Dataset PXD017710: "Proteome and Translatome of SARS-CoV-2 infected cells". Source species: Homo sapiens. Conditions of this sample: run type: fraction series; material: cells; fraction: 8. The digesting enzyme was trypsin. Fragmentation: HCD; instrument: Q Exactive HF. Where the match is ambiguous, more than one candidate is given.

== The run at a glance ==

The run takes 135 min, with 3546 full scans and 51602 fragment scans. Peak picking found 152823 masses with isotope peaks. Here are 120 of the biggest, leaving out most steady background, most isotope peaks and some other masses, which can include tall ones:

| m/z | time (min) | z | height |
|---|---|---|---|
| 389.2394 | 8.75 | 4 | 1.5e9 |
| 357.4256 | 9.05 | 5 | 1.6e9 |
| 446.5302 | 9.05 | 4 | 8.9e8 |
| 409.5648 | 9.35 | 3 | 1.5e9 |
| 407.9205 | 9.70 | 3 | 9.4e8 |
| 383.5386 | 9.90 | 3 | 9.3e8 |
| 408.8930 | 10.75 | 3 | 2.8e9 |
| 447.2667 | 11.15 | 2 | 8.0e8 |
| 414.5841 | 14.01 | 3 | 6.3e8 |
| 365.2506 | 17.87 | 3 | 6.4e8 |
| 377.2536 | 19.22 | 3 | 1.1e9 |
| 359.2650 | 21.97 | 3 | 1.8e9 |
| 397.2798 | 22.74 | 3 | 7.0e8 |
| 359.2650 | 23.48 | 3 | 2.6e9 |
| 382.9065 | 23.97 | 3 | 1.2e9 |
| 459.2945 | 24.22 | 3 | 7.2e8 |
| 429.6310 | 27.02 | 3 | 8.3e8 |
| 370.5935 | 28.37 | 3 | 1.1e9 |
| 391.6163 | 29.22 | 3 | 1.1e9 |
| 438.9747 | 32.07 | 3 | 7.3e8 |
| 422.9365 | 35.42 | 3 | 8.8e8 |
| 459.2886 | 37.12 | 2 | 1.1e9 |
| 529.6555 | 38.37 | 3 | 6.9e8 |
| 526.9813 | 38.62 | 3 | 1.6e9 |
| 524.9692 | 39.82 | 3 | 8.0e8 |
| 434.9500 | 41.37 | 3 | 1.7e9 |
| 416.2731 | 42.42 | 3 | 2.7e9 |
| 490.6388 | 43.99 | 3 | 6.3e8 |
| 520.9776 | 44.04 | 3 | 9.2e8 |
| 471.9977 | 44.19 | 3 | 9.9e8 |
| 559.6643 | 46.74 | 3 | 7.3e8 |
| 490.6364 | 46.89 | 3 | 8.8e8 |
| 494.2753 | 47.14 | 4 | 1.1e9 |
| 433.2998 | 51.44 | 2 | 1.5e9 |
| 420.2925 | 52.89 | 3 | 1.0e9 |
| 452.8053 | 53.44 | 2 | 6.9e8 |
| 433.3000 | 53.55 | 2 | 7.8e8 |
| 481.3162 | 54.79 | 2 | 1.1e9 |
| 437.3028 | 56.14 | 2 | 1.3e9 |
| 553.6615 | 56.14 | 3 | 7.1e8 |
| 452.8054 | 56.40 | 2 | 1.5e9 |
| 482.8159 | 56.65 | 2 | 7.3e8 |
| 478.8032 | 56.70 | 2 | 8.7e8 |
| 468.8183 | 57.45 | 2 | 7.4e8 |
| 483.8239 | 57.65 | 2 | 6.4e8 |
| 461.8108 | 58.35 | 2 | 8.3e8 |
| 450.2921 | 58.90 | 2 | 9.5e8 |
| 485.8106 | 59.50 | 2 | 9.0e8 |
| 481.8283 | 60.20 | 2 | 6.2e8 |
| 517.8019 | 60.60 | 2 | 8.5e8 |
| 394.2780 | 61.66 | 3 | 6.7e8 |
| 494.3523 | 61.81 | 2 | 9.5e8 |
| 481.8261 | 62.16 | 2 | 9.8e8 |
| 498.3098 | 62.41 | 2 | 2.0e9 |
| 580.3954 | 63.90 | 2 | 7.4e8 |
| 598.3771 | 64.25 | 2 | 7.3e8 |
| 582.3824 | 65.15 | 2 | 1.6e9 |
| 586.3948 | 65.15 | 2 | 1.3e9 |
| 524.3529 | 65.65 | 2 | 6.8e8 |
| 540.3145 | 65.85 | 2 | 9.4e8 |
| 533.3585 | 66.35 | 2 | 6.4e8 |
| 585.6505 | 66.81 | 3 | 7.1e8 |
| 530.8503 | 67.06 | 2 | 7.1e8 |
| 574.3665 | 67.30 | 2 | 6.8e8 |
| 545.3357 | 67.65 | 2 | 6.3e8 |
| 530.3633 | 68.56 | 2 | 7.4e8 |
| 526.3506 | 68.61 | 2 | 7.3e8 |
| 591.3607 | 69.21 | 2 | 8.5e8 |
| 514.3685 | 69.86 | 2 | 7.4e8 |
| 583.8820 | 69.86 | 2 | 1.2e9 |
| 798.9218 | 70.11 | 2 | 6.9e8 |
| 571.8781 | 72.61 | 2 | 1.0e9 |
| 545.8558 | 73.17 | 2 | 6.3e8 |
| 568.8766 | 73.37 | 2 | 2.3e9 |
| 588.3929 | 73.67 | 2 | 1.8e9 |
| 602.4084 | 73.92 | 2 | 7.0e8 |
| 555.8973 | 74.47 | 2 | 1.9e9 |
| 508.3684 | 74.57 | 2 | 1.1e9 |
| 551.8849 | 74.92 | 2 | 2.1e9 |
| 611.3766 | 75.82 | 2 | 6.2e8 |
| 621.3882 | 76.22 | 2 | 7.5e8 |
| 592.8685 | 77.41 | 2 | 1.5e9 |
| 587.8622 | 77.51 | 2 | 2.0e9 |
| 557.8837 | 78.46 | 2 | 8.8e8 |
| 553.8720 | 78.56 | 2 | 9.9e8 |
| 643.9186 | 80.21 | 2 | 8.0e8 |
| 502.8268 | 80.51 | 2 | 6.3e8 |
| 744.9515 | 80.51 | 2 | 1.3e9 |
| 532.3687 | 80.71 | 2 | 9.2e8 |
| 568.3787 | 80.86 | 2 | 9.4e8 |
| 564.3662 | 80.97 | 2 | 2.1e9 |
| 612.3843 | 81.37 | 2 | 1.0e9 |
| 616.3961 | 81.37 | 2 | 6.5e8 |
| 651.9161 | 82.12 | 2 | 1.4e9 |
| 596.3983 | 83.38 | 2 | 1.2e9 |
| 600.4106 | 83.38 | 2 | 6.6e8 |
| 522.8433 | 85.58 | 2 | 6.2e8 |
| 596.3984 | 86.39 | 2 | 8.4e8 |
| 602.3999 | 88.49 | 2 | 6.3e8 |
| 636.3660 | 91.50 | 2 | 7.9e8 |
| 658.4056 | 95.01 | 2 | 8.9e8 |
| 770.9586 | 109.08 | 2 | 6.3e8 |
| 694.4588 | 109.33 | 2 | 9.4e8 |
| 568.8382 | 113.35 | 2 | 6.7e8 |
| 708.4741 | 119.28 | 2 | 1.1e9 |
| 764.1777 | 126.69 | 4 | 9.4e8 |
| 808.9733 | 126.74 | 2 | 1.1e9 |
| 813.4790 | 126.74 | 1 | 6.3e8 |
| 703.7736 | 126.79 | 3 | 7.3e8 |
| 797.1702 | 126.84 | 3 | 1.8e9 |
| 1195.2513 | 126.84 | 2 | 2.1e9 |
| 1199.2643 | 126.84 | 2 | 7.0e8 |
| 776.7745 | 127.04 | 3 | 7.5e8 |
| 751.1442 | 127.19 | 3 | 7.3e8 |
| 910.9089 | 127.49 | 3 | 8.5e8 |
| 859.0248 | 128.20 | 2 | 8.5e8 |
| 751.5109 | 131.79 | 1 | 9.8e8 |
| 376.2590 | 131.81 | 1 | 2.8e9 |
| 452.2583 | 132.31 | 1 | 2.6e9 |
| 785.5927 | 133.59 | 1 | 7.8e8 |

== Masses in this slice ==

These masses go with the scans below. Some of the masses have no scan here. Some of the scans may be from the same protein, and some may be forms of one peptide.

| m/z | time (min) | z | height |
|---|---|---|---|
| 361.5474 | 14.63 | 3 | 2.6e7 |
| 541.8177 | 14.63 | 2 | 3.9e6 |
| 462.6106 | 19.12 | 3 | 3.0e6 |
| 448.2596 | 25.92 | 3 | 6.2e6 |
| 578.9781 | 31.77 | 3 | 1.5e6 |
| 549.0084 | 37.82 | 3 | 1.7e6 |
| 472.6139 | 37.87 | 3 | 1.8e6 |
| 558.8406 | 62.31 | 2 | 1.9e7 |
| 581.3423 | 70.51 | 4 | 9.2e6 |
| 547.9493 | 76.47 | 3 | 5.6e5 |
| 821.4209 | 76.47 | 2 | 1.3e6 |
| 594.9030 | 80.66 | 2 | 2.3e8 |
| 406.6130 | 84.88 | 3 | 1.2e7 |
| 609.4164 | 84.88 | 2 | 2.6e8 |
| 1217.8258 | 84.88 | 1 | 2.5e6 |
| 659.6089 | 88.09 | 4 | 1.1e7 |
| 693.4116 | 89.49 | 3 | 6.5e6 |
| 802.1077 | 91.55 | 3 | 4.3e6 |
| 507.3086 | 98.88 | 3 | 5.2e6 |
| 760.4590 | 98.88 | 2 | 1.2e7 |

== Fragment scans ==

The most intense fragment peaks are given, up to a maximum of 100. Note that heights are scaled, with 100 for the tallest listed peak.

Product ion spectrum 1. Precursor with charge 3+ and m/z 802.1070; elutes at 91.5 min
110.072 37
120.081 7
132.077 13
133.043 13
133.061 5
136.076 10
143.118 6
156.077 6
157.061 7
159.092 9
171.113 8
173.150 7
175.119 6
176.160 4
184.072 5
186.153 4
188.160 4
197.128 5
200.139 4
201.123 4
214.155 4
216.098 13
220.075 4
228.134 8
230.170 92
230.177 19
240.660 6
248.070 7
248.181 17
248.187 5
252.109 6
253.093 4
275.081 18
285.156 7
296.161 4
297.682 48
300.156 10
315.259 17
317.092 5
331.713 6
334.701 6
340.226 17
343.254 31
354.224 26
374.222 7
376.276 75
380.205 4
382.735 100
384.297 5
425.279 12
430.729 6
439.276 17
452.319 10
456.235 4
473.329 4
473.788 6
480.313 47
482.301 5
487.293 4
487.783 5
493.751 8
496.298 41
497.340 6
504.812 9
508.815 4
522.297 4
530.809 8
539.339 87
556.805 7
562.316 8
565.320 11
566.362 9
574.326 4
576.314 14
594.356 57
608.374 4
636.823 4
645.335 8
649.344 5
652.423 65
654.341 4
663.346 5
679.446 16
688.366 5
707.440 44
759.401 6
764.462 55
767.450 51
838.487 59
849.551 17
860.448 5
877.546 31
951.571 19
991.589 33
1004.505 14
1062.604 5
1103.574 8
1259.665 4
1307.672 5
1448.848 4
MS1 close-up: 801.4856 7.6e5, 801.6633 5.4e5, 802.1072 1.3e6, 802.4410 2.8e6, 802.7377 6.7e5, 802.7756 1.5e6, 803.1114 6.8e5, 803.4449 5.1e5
Shortlist:
1) [TMT6plex]-IHNLGLNC[Carbamidomethyl]SSQLADLYK[TMT6plex] (confidence 0.99)
Matched peaks: 376.276 y1, 539.339 y2, 652.423 y3, 767.450 y4, 838.487 y5, 951.571 y6, 343.254 b1, 480.313 b2, 240.660 b2^2, 594.356 b3, 297.682 b3^2, 707.440 b4, 354.224 b4^2, 764.462 b5, 382.735 b5^2, 877.546 b6, 439.276 b6^2, 991.589 b7, 496.298 b7^2, 576.314 b8^2, 663.346 b10^2, 1062.604 y7-NH3, 374.222 b5-NH3^2, 487.293 b7-H2O^2, 487.783 b7-NH3^2, 1307.672 b10-H2O, 654.341 b10-H2O^2, 315.259 a1, 452.319 a2, 566.362 a3, 679.446 a4, 849.551 a6, 143.118 int LG-CO, 171.113 int LG, 200.139 int NL-CO, 216.098 int SQ, 220.075 int C[Carbamidomethyl]S-CO, 228.134 int NL, 248.070 int C[Carbamidomethyl]S, 252.109 int HN, 275.081 int NC[Carbamidomethyl], 285.156 int NLG, 300.156 int LAD, 110.072 imm(H), 133.043 imm(C(cam)), 136.076 imm(Y), 230.170 intact tag

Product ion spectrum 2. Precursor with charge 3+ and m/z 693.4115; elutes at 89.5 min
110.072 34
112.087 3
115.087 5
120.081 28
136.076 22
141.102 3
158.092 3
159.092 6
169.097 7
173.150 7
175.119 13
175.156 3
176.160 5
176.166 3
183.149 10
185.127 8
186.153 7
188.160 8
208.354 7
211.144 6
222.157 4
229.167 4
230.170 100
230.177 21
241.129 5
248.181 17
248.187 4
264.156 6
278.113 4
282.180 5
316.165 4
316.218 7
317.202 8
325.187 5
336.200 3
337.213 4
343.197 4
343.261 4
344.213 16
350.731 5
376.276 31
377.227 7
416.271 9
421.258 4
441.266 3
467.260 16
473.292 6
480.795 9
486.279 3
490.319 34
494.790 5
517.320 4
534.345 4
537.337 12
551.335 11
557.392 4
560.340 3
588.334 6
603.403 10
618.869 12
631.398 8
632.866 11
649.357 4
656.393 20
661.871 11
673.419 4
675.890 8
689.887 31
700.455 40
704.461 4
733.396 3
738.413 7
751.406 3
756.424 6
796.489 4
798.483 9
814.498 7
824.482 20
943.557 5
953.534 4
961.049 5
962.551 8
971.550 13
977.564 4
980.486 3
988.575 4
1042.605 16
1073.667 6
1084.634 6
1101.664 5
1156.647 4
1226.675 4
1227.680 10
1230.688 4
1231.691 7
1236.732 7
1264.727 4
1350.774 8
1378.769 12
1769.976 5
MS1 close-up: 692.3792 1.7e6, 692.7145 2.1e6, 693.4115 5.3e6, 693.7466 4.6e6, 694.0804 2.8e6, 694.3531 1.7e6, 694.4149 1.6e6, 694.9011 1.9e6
Shortlist:
1) [TMT6plex]-SVTRPAFLYNPLNK[TMT6plex] (confidence 0.99)
Matched peaks: 376.276 y1, 490.319 y2, 603.403 y3, 700.455 y4, 350.731 y4^2, 814.498 y5, 977.564 y6, 317.202 b1, 416.271 b2, 517.320 b3, 673.419 b4, 337.213 b4^2, 421.258 b6^2, 988.575 b7, 494.790 b7^2, 1101.664 b8, 551.335 b8^2, 1264.727 b9, 632.866 b9^2, 1378.769 b10, 689.887 b10^2, 738.413 b11^2, 473.292 y2-NH3, 656.393 b4-NH3, 377.227 b5-NH3^2, 824.482 b6-NH3, 971.550 b7-NH3, 486.279 b7-NH3^2, 1084.634 b8-NH3, 1073.667 a8, 1236.732 a9, 1350.774 a10, 316.165 int PAF, 325.187 int NPL, 112.087 imm(R-NH3), 120.081 imm(F), 136.076 imm(Y), 230.170 intact tag

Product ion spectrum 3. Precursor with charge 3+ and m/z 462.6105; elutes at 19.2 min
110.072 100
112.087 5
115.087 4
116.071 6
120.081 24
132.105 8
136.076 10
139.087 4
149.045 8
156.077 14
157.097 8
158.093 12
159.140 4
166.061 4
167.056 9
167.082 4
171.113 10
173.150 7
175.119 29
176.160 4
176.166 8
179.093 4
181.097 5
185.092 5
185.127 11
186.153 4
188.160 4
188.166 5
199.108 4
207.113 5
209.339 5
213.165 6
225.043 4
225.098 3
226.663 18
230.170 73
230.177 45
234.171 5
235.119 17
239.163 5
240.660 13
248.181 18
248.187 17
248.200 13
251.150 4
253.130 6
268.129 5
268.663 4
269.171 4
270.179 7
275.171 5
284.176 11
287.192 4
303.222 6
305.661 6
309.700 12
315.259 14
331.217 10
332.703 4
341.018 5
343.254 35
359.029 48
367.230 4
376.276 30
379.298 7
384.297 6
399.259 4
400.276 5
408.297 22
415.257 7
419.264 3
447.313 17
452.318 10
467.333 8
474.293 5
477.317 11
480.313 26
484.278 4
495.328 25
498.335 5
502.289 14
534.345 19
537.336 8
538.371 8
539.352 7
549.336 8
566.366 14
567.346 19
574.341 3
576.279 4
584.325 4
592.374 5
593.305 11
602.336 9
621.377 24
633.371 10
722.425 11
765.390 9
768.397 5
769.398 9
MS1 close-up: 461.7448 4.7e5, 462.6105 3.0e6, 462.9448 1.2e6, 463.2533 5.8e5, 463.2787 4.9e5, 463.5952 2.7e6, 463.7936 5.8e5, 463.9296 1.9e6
Shortlist:
1) [TMT6plex]-LHSPTSSAK[TMT6plex] (confidence 0.98)
Matched peaks: 376.276 y1, 447.313 y2, 534.345 y3, 621.377 y4, 722.425 y5, 343.254 b1, 480.313 b2, 240.660 b2^2, 567.346 b3, 284.176 b3^2, 332.703 b4^2, 549.336 b3-H2O, 275.171 b3-H2O^2, 315.259 a1, 452.318 a2, 539.352 a3, 110.072 imm(H), 230.170 intact tag

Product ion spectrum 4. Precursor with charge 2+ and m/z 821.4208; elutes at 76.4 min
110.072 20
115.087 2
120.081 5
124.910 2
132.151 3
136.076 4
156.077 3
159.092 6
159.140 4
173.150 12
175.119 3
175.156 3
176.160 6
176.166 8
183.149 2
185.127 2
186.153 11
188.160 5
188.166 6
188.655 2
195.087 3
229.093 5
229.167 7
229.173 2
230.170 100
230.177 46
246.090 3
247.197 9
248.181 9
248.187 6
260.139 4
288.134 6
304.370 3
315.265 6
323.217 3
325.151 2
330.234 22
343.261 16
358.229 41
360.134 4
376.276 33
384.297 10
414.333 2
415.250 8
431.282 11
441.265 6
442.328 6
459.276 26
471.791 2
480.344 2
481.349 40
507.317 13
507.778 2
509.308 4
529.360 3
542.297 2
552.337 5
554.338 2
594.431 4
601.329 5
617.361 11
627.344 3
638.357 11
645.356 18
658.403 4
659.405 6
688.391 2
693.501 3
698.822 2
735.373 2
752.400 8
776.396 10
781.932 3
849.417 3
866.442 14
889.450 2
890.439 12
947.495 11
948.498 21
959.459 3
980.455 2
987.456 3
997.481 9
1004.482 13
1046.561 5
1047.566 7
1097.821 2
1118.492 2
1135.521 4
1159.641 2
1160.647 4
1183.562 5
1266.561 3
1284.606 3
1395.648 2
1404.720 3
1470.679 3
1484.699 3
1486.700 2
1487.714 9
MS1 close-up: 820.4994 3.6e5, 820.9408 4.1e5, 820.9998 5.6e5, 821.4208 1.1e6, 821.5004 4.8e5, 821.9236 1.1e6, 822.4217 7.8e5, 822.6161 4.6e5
Shortlist:
1) [TMT6plex]-QTWMNNMMK[TMT6plex] (confidence 0.99)
Matched peaks: 376.276 y1, 507.317 y2, 638.357 y3, 752.400 y4, 866.442 y5, 997.481 y6, 1183.562 y7, 1284.606 y8, 358.229 b1, 459.276 b2, 645.356 b3, 776.396 b4, 890.439 b5, 1004.482 b6, 1135.521 b7, 1266.561 b8, 735.373 y4-NH3, 849.417 y5-NH3, 980.455 y6-NH3, 441.265 b2-H2O, 627.344 b3-H2O, 987.456 b6-NH3, 1118.492 b7-NH3, 330.234 a1, 431.282 a2, 617.361 a3, 360.134 int MNN, 159.092 imm(W), 230.170 intact tag

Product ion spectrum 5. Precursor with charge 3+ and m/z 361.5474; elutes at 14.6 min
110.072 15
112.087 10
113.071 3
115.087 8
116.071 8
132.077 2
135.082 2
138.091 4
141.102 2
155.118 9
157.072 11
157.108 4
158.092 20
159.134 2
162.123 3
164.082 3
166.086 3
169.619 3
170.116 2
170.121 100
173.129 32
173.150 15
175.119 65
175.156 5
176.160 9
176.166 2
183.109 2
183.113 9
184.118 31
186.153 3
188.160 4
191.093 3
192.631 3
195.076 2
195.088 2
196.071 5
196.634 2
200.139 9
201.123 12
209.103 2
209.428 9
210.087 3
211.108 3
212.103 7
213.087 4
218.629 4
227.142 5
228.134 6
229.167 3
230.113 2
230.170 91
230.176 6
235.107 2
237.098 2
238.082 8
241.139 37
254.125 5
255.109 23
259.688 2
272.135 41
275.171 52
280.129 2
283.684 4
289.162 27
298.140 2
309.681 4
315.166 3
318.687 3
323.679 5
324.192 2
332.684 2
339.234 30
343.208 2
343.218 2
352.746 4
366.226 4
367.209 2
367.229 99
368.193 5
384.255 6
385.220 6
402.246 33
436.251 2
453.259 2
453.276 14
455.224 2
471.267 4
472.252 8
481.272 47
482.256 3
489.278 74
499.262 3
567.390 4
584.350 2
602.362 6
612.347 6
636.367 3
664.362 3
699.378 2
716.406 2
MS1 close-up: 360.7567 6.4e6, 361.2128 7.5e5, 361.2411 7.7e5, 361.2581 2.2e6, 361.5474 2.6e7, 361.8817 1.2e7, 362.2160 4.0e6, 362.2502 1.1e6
Shortlist:
1) [TMT6plex]-HNLSLNR (confidence 0.99)
Matched peaks: 175.119 y1, 289.162 y2, 402.246 y3, 489.278 y4, 602.362 y5, 716.406 y6, 367.229 b1, 184.118 b1^2, 481.272 b2, 241.139 b2^2, 157.108 y1-H2O, 158.092 y1-NH3, 272.135 y2-NH3, 385.220 y3-NH3, 471.267 y4-H2O, 472.252 y4-NH3, 584.350 y5-H2O, 699.378 y6-NH3, 664.362 b4-NH3, 332.684 b4-NH3^2, 339.234 a1, 453.276 a2, 173.129 int LS-CO, 183.113 int LS-H2O, 200.139 int NL-CO, 201.123 int LS, 228.134 int NL, 315.166 int NLS, 110.072 imm(H), 112.087 imm(R-NH3), 230.170 intact tag

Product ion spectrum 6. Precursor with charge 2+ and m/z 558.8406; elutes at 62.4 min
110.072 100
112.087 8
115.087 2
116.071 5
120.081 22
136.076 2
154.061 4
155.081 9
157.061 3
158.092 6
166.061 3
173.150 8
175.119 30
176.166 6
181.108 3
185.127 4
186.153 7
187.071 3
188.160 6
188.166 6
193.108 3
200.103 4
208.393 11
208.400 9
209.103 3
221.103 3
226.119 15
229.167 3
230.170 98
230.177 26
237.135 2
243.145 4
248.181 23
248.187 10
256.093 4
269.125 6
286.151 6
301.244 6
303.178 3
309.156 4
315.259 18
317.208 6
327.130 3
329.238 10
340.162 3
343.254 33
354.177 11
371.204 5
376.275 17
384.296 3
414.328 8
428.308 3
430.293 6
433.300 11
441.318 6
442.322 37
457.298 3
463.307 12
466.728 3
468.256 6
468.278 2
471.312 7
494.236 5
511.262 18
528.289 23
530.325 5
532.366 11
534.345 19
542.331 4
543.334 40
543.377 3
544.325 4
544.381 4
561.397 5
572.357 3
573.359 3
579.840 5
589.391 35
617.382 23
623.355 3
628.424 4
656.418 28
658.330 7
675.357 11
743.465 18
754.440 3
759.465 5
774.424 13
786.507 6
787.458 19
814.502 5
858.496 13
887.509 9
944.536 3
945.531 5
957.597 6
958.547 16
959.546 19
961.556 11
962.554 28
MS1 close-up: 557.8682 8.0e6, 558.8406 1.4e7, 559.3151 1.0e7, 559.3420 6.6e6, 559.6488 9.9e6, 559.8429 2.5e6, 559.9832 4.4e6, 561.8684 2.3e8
Shortlist:
1) [TMT6plex]-LVFPGAQR (confidence 0.99)
Matched peaks: 175.119 y1, 303.178 y2, 528.289 y5, 675.357 y6, 774.424 y7, 343.254 b1, 442.322 b2, 589.391 b3, 743.465 b5, 814.502 b6, 158.092 y1-NH3, 286.151 y2-NH3, 511.262 y5-NH3, 658.330 y6-NH3, 315.259 a1, 414.328 a2, 561.397 a3, 786.507 a6, 226.119 int PGA, 354.177 int PGAQ, 112.087 imm(R-NH3), 120.081 imm(F), 230.170 intact tag
Probably co-isolated: [TMT6plex]-VVDLMAHM[Oxidation]ASK[TMT6plex] (3+), giving 376.275 y1, 428.308 b2, 463.307 y2, 534.345 y3, 543.334 b3, 656.418 b4, 787.458 b5, 858.496 b6

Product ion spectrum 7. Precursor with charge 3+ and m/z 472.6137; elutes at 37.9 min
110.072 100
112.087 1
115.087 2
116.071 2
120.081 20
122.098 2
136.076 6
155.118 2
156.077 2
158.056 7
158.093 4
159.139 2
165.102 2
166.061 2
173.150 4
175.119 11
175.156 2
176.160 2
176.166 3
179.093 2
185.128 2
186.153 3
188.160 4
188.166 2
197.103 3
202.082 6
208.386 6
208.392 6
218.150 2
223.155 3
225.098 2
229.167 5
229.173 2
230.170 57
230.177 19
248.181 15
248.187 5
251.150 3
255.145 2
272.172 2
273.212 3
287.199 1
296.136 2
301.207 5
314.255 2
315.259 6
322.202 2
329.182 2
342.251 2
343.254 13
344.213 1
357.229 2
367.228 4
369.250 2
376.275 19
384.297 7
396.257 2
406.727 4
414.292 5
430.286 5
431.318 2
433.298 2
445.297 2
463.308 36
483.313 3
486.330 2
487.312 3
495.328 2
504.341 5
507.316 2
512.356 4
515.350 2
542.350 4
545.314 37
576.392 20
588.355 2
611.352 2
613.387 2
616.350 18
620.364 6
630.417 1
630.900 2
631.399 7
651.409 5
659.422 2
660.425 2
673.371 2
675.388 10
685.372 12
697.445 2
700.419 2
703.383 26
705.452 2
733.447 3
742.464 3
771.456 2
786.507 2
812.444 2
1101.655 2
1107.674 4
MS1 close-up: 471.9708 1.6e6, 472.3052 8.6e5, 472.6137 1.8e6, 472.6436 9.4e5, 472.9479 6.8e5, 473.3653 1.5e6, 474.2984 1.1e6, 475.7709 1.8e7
Shortlist:
1) [TMT6plex]-LSDASHLSK[TMT6plex] (confidence 0.99)
Matched peaks: 376.275 y1, 463.308 y2, 576.392 y3, 357.229 y4^2, 343.254 b1, 430.286 b2, 545.314 b3, 616.350 b4, 703.383 b5, 445.297 y2-H2O, 223.155 y2-H2O^2, 685.372 b5-H2O, 315.259 a1, 588.355 a4, 675.388 a5, 197.103 int SH-CO, 225.098 int SH, 251.150 int HL, 296.136 int ASH, 110.072 imm(H), 230.170 intact tag

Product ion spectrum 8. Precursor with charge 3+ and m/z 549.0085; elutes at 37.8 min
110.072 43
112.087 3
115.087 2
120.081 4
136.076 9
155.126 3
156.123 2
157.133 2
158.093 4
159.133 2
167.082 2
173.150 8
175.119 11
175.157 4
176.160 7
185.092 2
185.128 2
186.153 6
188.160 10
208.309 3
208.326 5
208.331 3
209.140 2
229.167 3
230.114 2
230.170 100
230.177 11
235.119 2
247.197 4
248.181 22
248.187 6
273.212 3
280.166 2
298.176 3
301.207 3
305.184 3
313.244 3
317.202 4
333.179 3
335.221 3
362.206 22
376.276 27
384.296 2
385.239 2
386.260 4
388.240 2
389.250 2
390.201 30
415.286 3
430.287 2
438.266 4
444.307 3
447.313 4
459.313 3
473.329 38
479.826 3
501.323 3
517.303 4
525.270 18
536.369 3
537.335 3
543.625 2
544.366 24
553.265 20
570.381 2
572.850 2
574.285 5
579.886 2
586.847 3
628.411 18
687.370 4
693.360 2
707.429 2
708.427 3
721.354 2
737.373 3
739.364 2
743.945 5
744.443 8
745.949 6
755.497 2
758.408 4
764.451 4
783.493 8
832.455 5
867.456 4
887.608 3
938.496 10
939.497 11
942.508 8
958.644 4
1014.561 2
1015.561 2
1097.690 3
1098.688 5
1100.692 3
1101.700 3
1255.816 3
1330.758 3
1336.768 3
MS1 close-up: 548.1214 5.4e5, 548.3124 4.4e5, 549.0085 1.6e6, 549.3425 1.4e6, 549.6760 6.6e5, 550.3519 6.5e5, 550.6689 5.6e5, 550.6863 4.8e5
Shortlist:
1) [TMT6plex]-C[Carbamidomethyl]PSLAGK[TMT6plex]PK[TMT6plex] (confidence 0.99)
Matched peaks: 376.276 y1, 473.329 y2, 887.608 y4, 444.307 y4^2, 958.644 y5, 479.826 y5^2, 536.369 y6^2, 579.886 y7^2, 1255.816 y8, 628.411 y8^2, 390.201 b1, 574.285 b3, 687.370 b4, 758.408 b5, 586.847 b7^2, 362.206 a1, 280.166 int PSL-H2O, 298.176 int PSL, 783.493 int PSLAGK[TMT6plex], 230.170 intact tag

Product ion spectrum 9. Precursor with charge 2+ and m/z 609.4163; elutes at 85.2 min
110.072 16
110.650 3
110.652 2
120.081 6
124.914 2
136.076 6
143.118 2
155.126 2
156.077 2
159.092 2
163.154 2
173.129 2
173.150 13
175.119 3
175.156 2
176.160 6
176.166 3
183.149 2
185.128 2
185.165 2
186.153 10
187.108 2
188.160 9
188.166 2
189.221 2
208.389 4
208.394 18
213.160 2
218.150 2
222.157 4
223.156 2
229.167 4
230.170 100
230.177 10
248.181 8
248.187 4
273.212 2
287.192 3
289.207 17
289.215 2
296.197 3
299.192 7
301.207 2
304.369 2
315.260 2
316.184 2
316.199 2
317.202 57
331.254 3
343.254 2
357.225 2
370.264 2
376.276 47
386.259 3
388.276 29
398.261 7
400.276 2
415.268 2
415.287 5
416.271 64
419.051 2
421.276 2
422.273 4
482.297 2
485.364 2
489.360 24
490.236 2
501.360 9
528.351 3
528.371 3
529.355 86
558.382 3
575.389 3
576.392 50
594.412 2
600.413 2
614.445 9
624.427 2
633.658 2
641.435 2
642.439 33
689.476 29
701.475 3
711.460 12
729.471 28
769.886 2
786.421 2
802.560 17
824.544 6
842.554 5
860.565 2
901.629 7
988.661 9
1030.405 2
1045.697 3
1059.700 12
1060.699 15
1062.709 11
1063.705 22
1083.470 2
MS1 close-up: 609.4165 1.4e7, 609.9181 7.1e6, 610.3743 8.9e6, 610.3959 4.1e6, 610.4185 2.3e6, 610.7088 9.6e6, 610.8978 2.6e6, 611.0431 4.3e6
Shortlist:
1) [TMT6plex]-SVIISIK[TMT6plex] (confidence 0.85)
2) [TMT6plex]-SVLISLK[TMT6plex] (confidence 0.15)
Matched peaks, taking the likeliest candidate: 376.276 y1, 489.360 y2, 576.392 y3, 689.476 y4, 802.560 y5, 901.629 y6, 317.202 b1, 416.271 b2, 529.355 b3, 642.439 b4, 729.471 b5, 842.554 b6, 558.382 y3-H2O, 398.261 b2-H2O, 624.427 b4-H2O, 711.460 b5-H2O, 824.544 b6-H2O, 289.207 a1, 388.276 a2, 501.360 a3, 614.445 a4, 701.475 a5, 600.413 prec-H2O^2, 185.165 int VI-CO, 213.160 int VI, 230.170 intact tag

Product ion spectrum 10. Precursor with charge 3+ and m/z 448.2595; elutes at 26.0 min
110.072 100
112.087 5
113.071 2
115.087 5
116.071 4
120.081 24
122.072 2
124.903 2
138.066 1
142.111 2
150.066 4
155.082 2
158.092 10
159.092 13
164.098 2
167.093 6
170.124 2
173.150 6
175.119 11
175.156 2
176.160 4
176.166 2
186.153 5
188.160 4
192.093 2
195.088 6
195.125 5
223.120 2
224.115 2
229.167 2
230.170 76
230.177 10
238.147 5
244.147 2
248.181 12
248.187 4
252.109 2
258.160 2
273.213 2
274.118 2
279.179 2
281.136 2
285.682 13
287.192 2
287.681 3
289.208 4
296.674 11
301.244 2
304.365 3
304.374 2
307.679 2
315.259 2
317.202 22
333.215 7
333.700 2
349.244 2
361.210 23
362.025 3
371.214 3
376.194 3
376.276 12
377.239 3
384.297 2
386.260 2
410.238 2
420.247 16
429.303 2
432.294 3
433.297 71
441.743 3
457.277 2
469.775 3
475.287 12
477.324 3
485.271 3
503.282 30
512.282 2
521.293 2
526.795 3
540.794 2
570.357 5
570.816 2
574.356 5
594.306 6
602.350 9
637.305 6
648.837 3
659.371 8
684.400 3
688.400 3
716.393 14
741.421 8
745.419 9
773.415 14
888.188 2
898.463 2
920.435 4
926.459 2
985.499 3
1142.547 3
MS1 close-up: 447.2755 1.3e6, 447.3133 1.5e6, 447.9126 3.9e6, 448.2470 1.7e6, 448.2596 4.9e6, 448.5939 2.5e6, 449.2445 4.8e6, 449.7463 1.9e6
Shortlist:
1) [TMT6plex]-SWVGGGHGK[TMT6plex] (confidence 0.99)
Matched peaks: 376.276 y1, 433.297 y2, 570.357 y3, 285.682 y3^2, 684.400 y5, 741.421 y6, 371.214 y6^2, 317.202 b1, 503.282 b2, 602.350 b3, 659.371 b4, 716.393 b5, 773.415 b6, 485.271 b2-H2O, 289.208 a1, 475.287 a2, 574.356 a3, 688.400 a5, 745.419 a6, 167.093 int GH-CO, 195.088 int GH, 252.109 int GGH, 110.072 imm(H), 159.092 imm(W), 230.170 intact tag

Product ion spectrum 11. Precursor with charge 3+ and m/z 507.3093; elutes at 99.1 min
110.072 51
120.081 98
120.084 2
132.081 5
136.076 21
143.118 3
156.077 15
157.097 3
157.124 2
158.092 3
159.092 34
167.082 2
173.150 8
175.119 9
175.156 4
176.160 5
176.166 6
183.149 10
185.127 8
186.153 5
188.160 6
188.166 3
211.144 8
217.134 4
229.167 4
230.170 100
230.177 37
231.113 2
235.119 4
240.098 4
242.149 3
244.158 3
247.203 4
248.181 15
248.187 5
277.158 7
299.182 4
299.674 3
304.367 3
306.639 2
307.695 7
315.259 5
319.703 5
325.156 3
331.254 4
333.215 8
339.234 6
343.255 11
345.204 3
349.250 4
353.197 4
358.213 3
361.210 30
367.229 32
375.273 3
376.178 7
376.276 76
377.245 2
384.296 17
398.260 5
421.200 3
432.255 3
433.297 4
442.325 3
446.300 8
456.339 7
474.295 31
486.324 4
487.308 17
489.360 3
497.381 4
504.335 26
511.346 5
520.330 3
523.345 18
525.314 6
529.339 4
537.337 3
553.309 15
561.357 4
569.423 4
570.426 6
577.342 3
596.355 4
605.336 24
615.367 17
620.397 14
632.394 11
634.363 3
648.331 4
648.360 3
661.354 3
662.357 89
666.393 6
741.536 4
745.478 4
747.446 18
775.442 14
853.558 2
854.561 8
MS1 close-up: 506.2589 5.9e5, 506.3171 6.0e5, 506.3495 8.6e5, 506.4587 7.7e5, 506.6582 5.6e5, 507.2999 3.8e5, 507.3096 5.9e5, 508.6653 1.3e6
Shortlist:
1) [TMT6plex]-MIMGIIQQK[TMT6plex] (confidence 0.99)
Matched peaks: 376.276 y1, 504.335 y2, 632.394 y3, 745.478 y4, 361.210 b1, 474.295 b2, 605.336 b3, 662.357 b4, 775.442 b5, 486.324 y2-H2O, 487.308 y2-NH3, 244.158 y2-NH3^2, 615.367 y3-NH3, 333.215 a1, 446.300 a2, 577.342 a3, 634.363 a4, 747.446 a5, 230.170 intact tag

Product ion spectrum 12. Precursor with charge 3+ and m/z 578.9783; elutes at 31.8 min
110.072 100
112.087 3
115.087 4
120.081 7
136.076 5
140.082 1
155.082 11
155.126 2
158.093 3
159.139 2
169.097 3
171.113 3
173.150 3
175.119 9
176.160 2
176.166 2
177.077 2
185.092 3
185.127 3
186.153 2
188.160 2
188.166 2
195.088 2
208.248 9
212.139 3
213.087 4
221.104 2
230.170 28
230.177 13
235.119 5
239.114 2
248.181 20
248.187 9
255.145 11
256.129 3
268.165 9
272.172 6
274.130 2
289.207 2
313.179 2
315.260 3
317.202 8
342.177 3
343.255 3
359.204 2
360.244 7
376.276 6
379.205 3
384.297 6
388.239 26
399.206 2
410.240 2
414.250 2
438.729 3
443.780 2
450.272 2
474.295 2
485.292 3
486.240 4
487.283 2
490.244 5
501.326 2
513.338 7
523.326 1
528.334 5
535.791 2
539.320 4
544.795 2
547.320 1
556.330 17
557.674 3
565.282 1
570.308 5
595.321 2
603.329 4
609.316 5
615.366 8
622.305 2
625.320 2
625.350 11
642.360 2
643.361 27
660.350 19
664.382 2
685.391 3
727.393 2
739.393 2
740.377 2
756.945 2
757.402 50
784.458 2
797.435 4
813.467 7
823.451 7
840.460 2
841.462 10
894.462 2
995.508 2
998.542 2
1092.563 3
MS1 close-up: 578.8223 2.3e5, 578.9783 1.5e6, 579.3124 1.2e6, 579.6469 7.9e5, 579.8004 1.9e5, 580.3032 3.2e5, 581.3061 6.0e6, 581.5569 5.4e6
Shortlist:
1) [TMT6plex]-SAPASPTHPGLMSPR (confidence 0.99)
Matched peaks: 175.119 y1, 272.172 y2, 359.204 y3, 490.244 y4, 603.329 y5, 660.350 y6, 757.402 y7, 379.205 y7^2, 894.462 y8, 995.508 y9, 1092.563 y10, 317.202 b1, 388.239 b2, 485.292 b3, 556.330 b4, 643.361 b5, 841.462 b7, 158.093 y1-NH3, 255.145 y2-NH3, 342.177 y3-NH3, 739.393 y7-H2O, 740.377 y7-NH3, 438.729 y8-H2O^2, 625.350 b5-H2O, 823.451 b7-H2O, 289.207 a1, 360.244 a2, 528.334 a4, 615.366 a5, 813.467 a7, 155.082 int PG, 169.097 int AP, 171.113 int GL, 185.092 int SP, 221.104 int TH-H2O, 235.119 int HP, 239.114 int TH, 256.129 int PAS, 268.165 int PGL, 399.206 int PGLM, 486.240 int PGLMS, 110.072 imm(H), 112.087 imm(R-NH3), 230.170 intact tag

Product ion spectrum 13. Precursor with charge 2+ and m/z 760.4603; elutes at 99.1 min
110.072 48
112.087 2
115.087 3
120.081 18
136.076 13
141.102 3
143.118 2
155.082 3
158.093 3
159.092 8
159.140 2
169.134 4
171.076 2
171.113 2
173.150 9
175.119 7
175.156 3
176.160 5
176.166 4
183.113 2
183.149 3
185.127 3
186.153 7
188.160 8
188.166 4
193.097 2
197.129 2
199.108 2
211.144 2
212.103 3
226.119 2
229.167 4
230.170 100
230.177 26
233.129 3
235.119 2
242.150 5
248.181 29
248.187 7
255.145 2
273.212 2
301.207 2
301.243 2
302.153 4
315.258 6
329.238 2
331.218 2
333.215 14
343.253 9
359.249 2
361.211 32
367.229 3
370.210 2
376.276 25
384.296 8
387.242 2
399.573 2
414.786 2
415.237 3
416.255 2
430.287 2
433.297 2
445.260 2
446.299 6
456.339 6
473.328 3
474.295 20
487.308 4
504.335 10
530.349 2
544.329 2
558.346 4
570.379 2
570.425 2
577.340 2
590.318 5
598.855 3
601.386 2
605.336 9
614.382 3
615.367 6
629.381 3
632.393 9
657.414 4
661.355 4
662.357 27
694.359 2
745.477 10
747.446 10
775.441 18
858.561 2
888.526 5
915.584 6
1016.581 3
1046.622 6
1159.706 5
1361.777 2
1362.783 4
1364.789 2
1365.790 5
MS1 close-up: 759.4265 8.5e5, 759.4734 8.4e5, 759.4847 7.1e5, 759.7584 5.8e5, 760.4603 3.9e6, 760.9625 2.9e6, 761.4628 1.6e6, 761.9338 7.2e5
Same neutral mass as scan 11, at another charge and at about the same time. Recurring here: that scan's b2, b3, b4, b5, y1, y2, y3 and y4.
Shortlist:
1) [TMT6plex]-MIMGIIQQK[TMT6plex] (confidence 0.99)
Matched peaks: 376.276 y1, 504.335 y2, 632.393 y3, 745.477 y4, 858.561 y5, 915.584 y6, 1046.622 y7, 1159.706 y8, 361.211 b1, 474.295 b2, 605.336 b3, 662.357 b4, 775.441 b5, 888.526 b6, 1016.581 b7, 359.249 y1-NH3, 487.308 y2-NH3, 614.382 y3-H2O, 615.367 y3-NH3, 333.215 a1, 446.299 a2, 577.340 a3, 747.446 a5, 302.153 int IMG, 370.210 int IQQ, 415.237 int IMGI, 230.170 intact tag

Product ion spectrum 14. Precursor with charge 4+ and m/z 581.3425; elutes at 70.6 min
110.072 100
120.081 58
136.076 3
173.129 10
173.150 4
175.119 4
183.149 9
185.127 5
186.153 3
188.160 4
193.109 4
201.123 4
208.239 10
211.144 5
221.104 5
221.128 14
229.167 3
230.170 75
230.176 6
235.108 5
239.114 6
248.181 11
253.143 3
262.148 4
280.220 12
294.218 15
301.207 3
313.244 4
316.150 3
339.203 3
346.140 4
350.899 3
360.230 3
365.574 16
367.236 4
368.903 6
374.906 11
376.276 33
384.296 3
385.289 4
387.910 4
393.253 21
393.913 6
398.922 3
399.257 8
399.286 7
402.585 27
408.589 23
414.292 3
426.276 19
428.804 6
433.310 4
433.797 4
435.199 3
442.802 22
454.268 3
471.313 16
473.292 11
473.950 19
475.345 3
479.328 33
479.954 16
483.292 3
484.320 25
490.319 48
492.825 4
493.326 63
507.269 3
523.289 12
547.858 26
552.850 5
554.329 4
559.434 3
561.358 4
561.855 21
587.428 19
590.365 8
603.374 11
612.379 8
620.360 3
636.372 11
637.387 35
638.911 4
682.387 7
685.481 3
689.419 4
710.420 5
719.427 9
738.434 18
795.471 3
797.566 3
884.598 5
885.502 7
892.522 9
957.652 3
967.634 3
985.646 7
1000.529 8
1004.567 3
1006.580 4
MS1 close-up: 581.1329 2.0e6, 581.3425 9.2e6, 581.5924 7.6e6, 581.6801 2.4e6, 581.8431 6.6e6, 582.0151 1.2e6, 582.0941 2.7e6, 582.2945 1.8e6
Shortlist:
1) [TMT6plex]-K[TMT6plex]PISTHTVDFTFNK[TMT6plex] (confidence 0.99)
Matched peaks: 376.276 y1, 490.319 y2, 637.387 y3, 738.434 y4, 885.502 y5, 1000.529 y6, 587.428 b1, 294.218 b1^2, 797.566 b3, 399.286 b3^2, 884.598 b4, 442.802 b4^2, 985.646 b5, 493.326 b5^2, 561.855 b6^2, 374.906 b6^3, 612.379 b7^2, 408.589 b7^3, 719.427 b9^2, 479.954 b9^3, 473.292 y2-NH3, 620.360 y3-NH3, 433.797 b4-H2O^2, 967.634 b5-H2O, 484.320 b5-H2O^2, 552.850 b6-H2O^2, 603.374 b7-H2O^2, 710.420 b9-H2O^2, 559.434 a1, 957.652 a5, 173.129 int IS-CO, 183.149 int PI-CO, 201.123 int IS, 211.144 int PI, 221.104 int TH-H2O, 239.114 int TH, 316.150 int TVD, 110.072 imm(H), 120.081 imm(F), 230.170 intact tag

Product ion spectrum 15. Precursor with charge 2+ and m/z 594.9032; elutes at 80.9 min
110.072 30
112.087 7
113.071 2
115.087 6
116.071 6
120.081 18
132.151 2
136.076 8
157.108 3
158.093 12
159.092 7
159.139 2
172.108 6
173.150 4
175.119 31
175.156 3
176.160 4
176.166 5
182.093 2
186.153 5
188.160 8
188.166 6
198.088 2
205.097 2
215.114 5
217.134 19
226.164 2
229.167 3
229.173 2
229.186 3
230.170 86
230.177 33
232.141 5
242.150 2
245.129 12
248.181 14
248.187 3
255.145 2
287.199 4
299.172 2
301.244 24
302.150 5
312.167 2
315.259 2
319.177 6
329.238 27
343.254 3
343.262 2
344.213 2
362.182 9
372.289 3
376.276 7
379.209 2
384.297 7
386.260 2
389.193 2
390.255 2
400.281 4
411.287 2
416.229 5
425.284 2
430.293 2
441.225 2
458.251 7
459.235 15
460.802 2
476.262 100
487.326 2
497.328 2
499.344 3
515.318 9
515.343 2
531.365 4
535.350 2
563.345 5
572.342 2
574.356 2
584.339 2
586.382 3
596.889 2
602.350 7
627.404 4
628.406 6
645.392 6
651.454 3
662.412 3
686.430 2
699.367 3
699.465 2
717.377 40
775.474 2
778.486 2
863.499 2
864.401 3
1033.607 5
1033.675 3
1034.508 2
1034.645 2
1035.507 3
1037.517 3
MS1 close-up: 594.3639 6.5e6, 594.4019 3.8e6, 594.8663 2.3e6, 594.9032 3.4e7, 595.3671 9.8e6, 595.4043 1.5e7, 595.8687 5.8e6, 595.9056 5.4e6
Shortlist: no confident match

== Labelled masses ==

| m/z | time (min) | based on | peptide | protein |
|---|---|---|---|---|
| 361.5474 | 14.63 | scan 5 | [TMT6plex]-HNLSLNR | FOXK1 (or a close relative) |
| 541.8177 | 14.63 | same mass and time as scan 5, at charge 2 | [TMT6plex]-HNLSLNR | FOXK1 (or a close relative) |
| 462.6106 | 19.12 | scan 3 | [TMT6plex]-LHSPTSSAK[TMT6plex] | TBC1D8B |
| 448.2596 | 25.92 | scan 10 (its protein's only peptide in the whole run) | [TMT6plex]-SWVGGGHGK[TMT6plex] | CLEC16A (rests on one peptide) |
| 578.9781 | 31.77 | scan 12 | [TMT6plex]-SAPASPTHPGLMSPR | FOXK1 |
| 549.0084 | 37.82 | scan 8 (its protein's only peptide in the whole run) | [TMT6plex]-C[Carbamidomethyl]PSLAGK[TMT6plex]PK[TMT6plex] | CASP8 (rests on one peptide) |
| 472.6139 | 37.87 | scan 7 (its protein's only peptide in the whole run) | [TMT6plex]-LSDASHLSK[TMT6plex] | ZNF609 (rests on one peptide) |
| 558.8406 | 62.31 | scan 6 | [TMT6plex]-LVFPGAQR | IMP4 |
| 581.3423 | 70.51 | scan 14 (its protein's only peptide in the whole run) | [TMT6plex]-K[TMT6plex]PISTHTVDFTFNK[TMT6plex] | ITGB5 (rests on one peptide) |
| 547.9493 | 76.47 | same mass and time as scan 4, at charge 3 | [TMT6plex]-QTWMNNMMK[TMT6plex] | TOP2B |
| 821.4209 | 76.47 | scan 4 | [TMT6plex]-QTWMNNMMK[TMT6plex] | TOP2B |
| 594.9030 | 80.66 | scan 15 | unlabelled | - |
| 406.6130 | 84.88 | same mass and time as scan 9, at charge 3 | [TMT6plex]-SVIISIK[TMT6plex] | TBC1D8B (or a close relative) |
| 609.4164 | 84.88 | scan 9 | [TMT6plex]-SVIISIK[TMT6plex] | TBC1D8B (or a close relative) |
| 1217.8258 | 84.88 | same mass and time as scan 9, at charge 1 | [TMT6plex]-SVIISIK[TMT6plex] | TBC1D8B (or a close relative) |
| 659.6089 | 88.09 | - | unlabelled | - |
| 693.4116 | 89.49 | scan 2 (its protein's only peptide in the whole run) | [TMT6plex]-SVTRPAFLYNPLNK[TMT6plex] | C1orf52 (rests on one peptide) |
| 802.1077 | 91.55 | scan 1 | [TMT6plex]-IHNLGLNC[Carbamidomethyl]SSQLADLYK[TMT6plex] | SEC24D |
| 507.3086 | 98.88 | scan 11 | [TMT6plex]-MIMGIIQQK[TMT6plex] | SEC24D |
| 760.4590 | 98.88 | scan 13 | [TMT6plex]-MIMGIIQQK[TMT6plex] | SEC24D |

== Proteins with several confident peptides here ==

- Scans 1, 11 and 13: 2 peptides of Protein transport protein Sec24D (SEC24D, O94855). These scans cover residues 762-778 and 972-980 of its 1032 residues.
- Scans 3 and 9: 2 peptides of TBC1 domain family member 8B (TBC1D8B, Q0IIM8). These scans cover residues 358-364 and 1033-1041 of its 1120 residues. 1 of the peptides could also come from a close relative.
- Scans 5 and 12: 2 peptides of Forkhead box protein K1 (FOXK1, P85037). These scans cover residues 355-361 and 416-430 of its 733 residues. 1 of the peptides could also come from a close relative.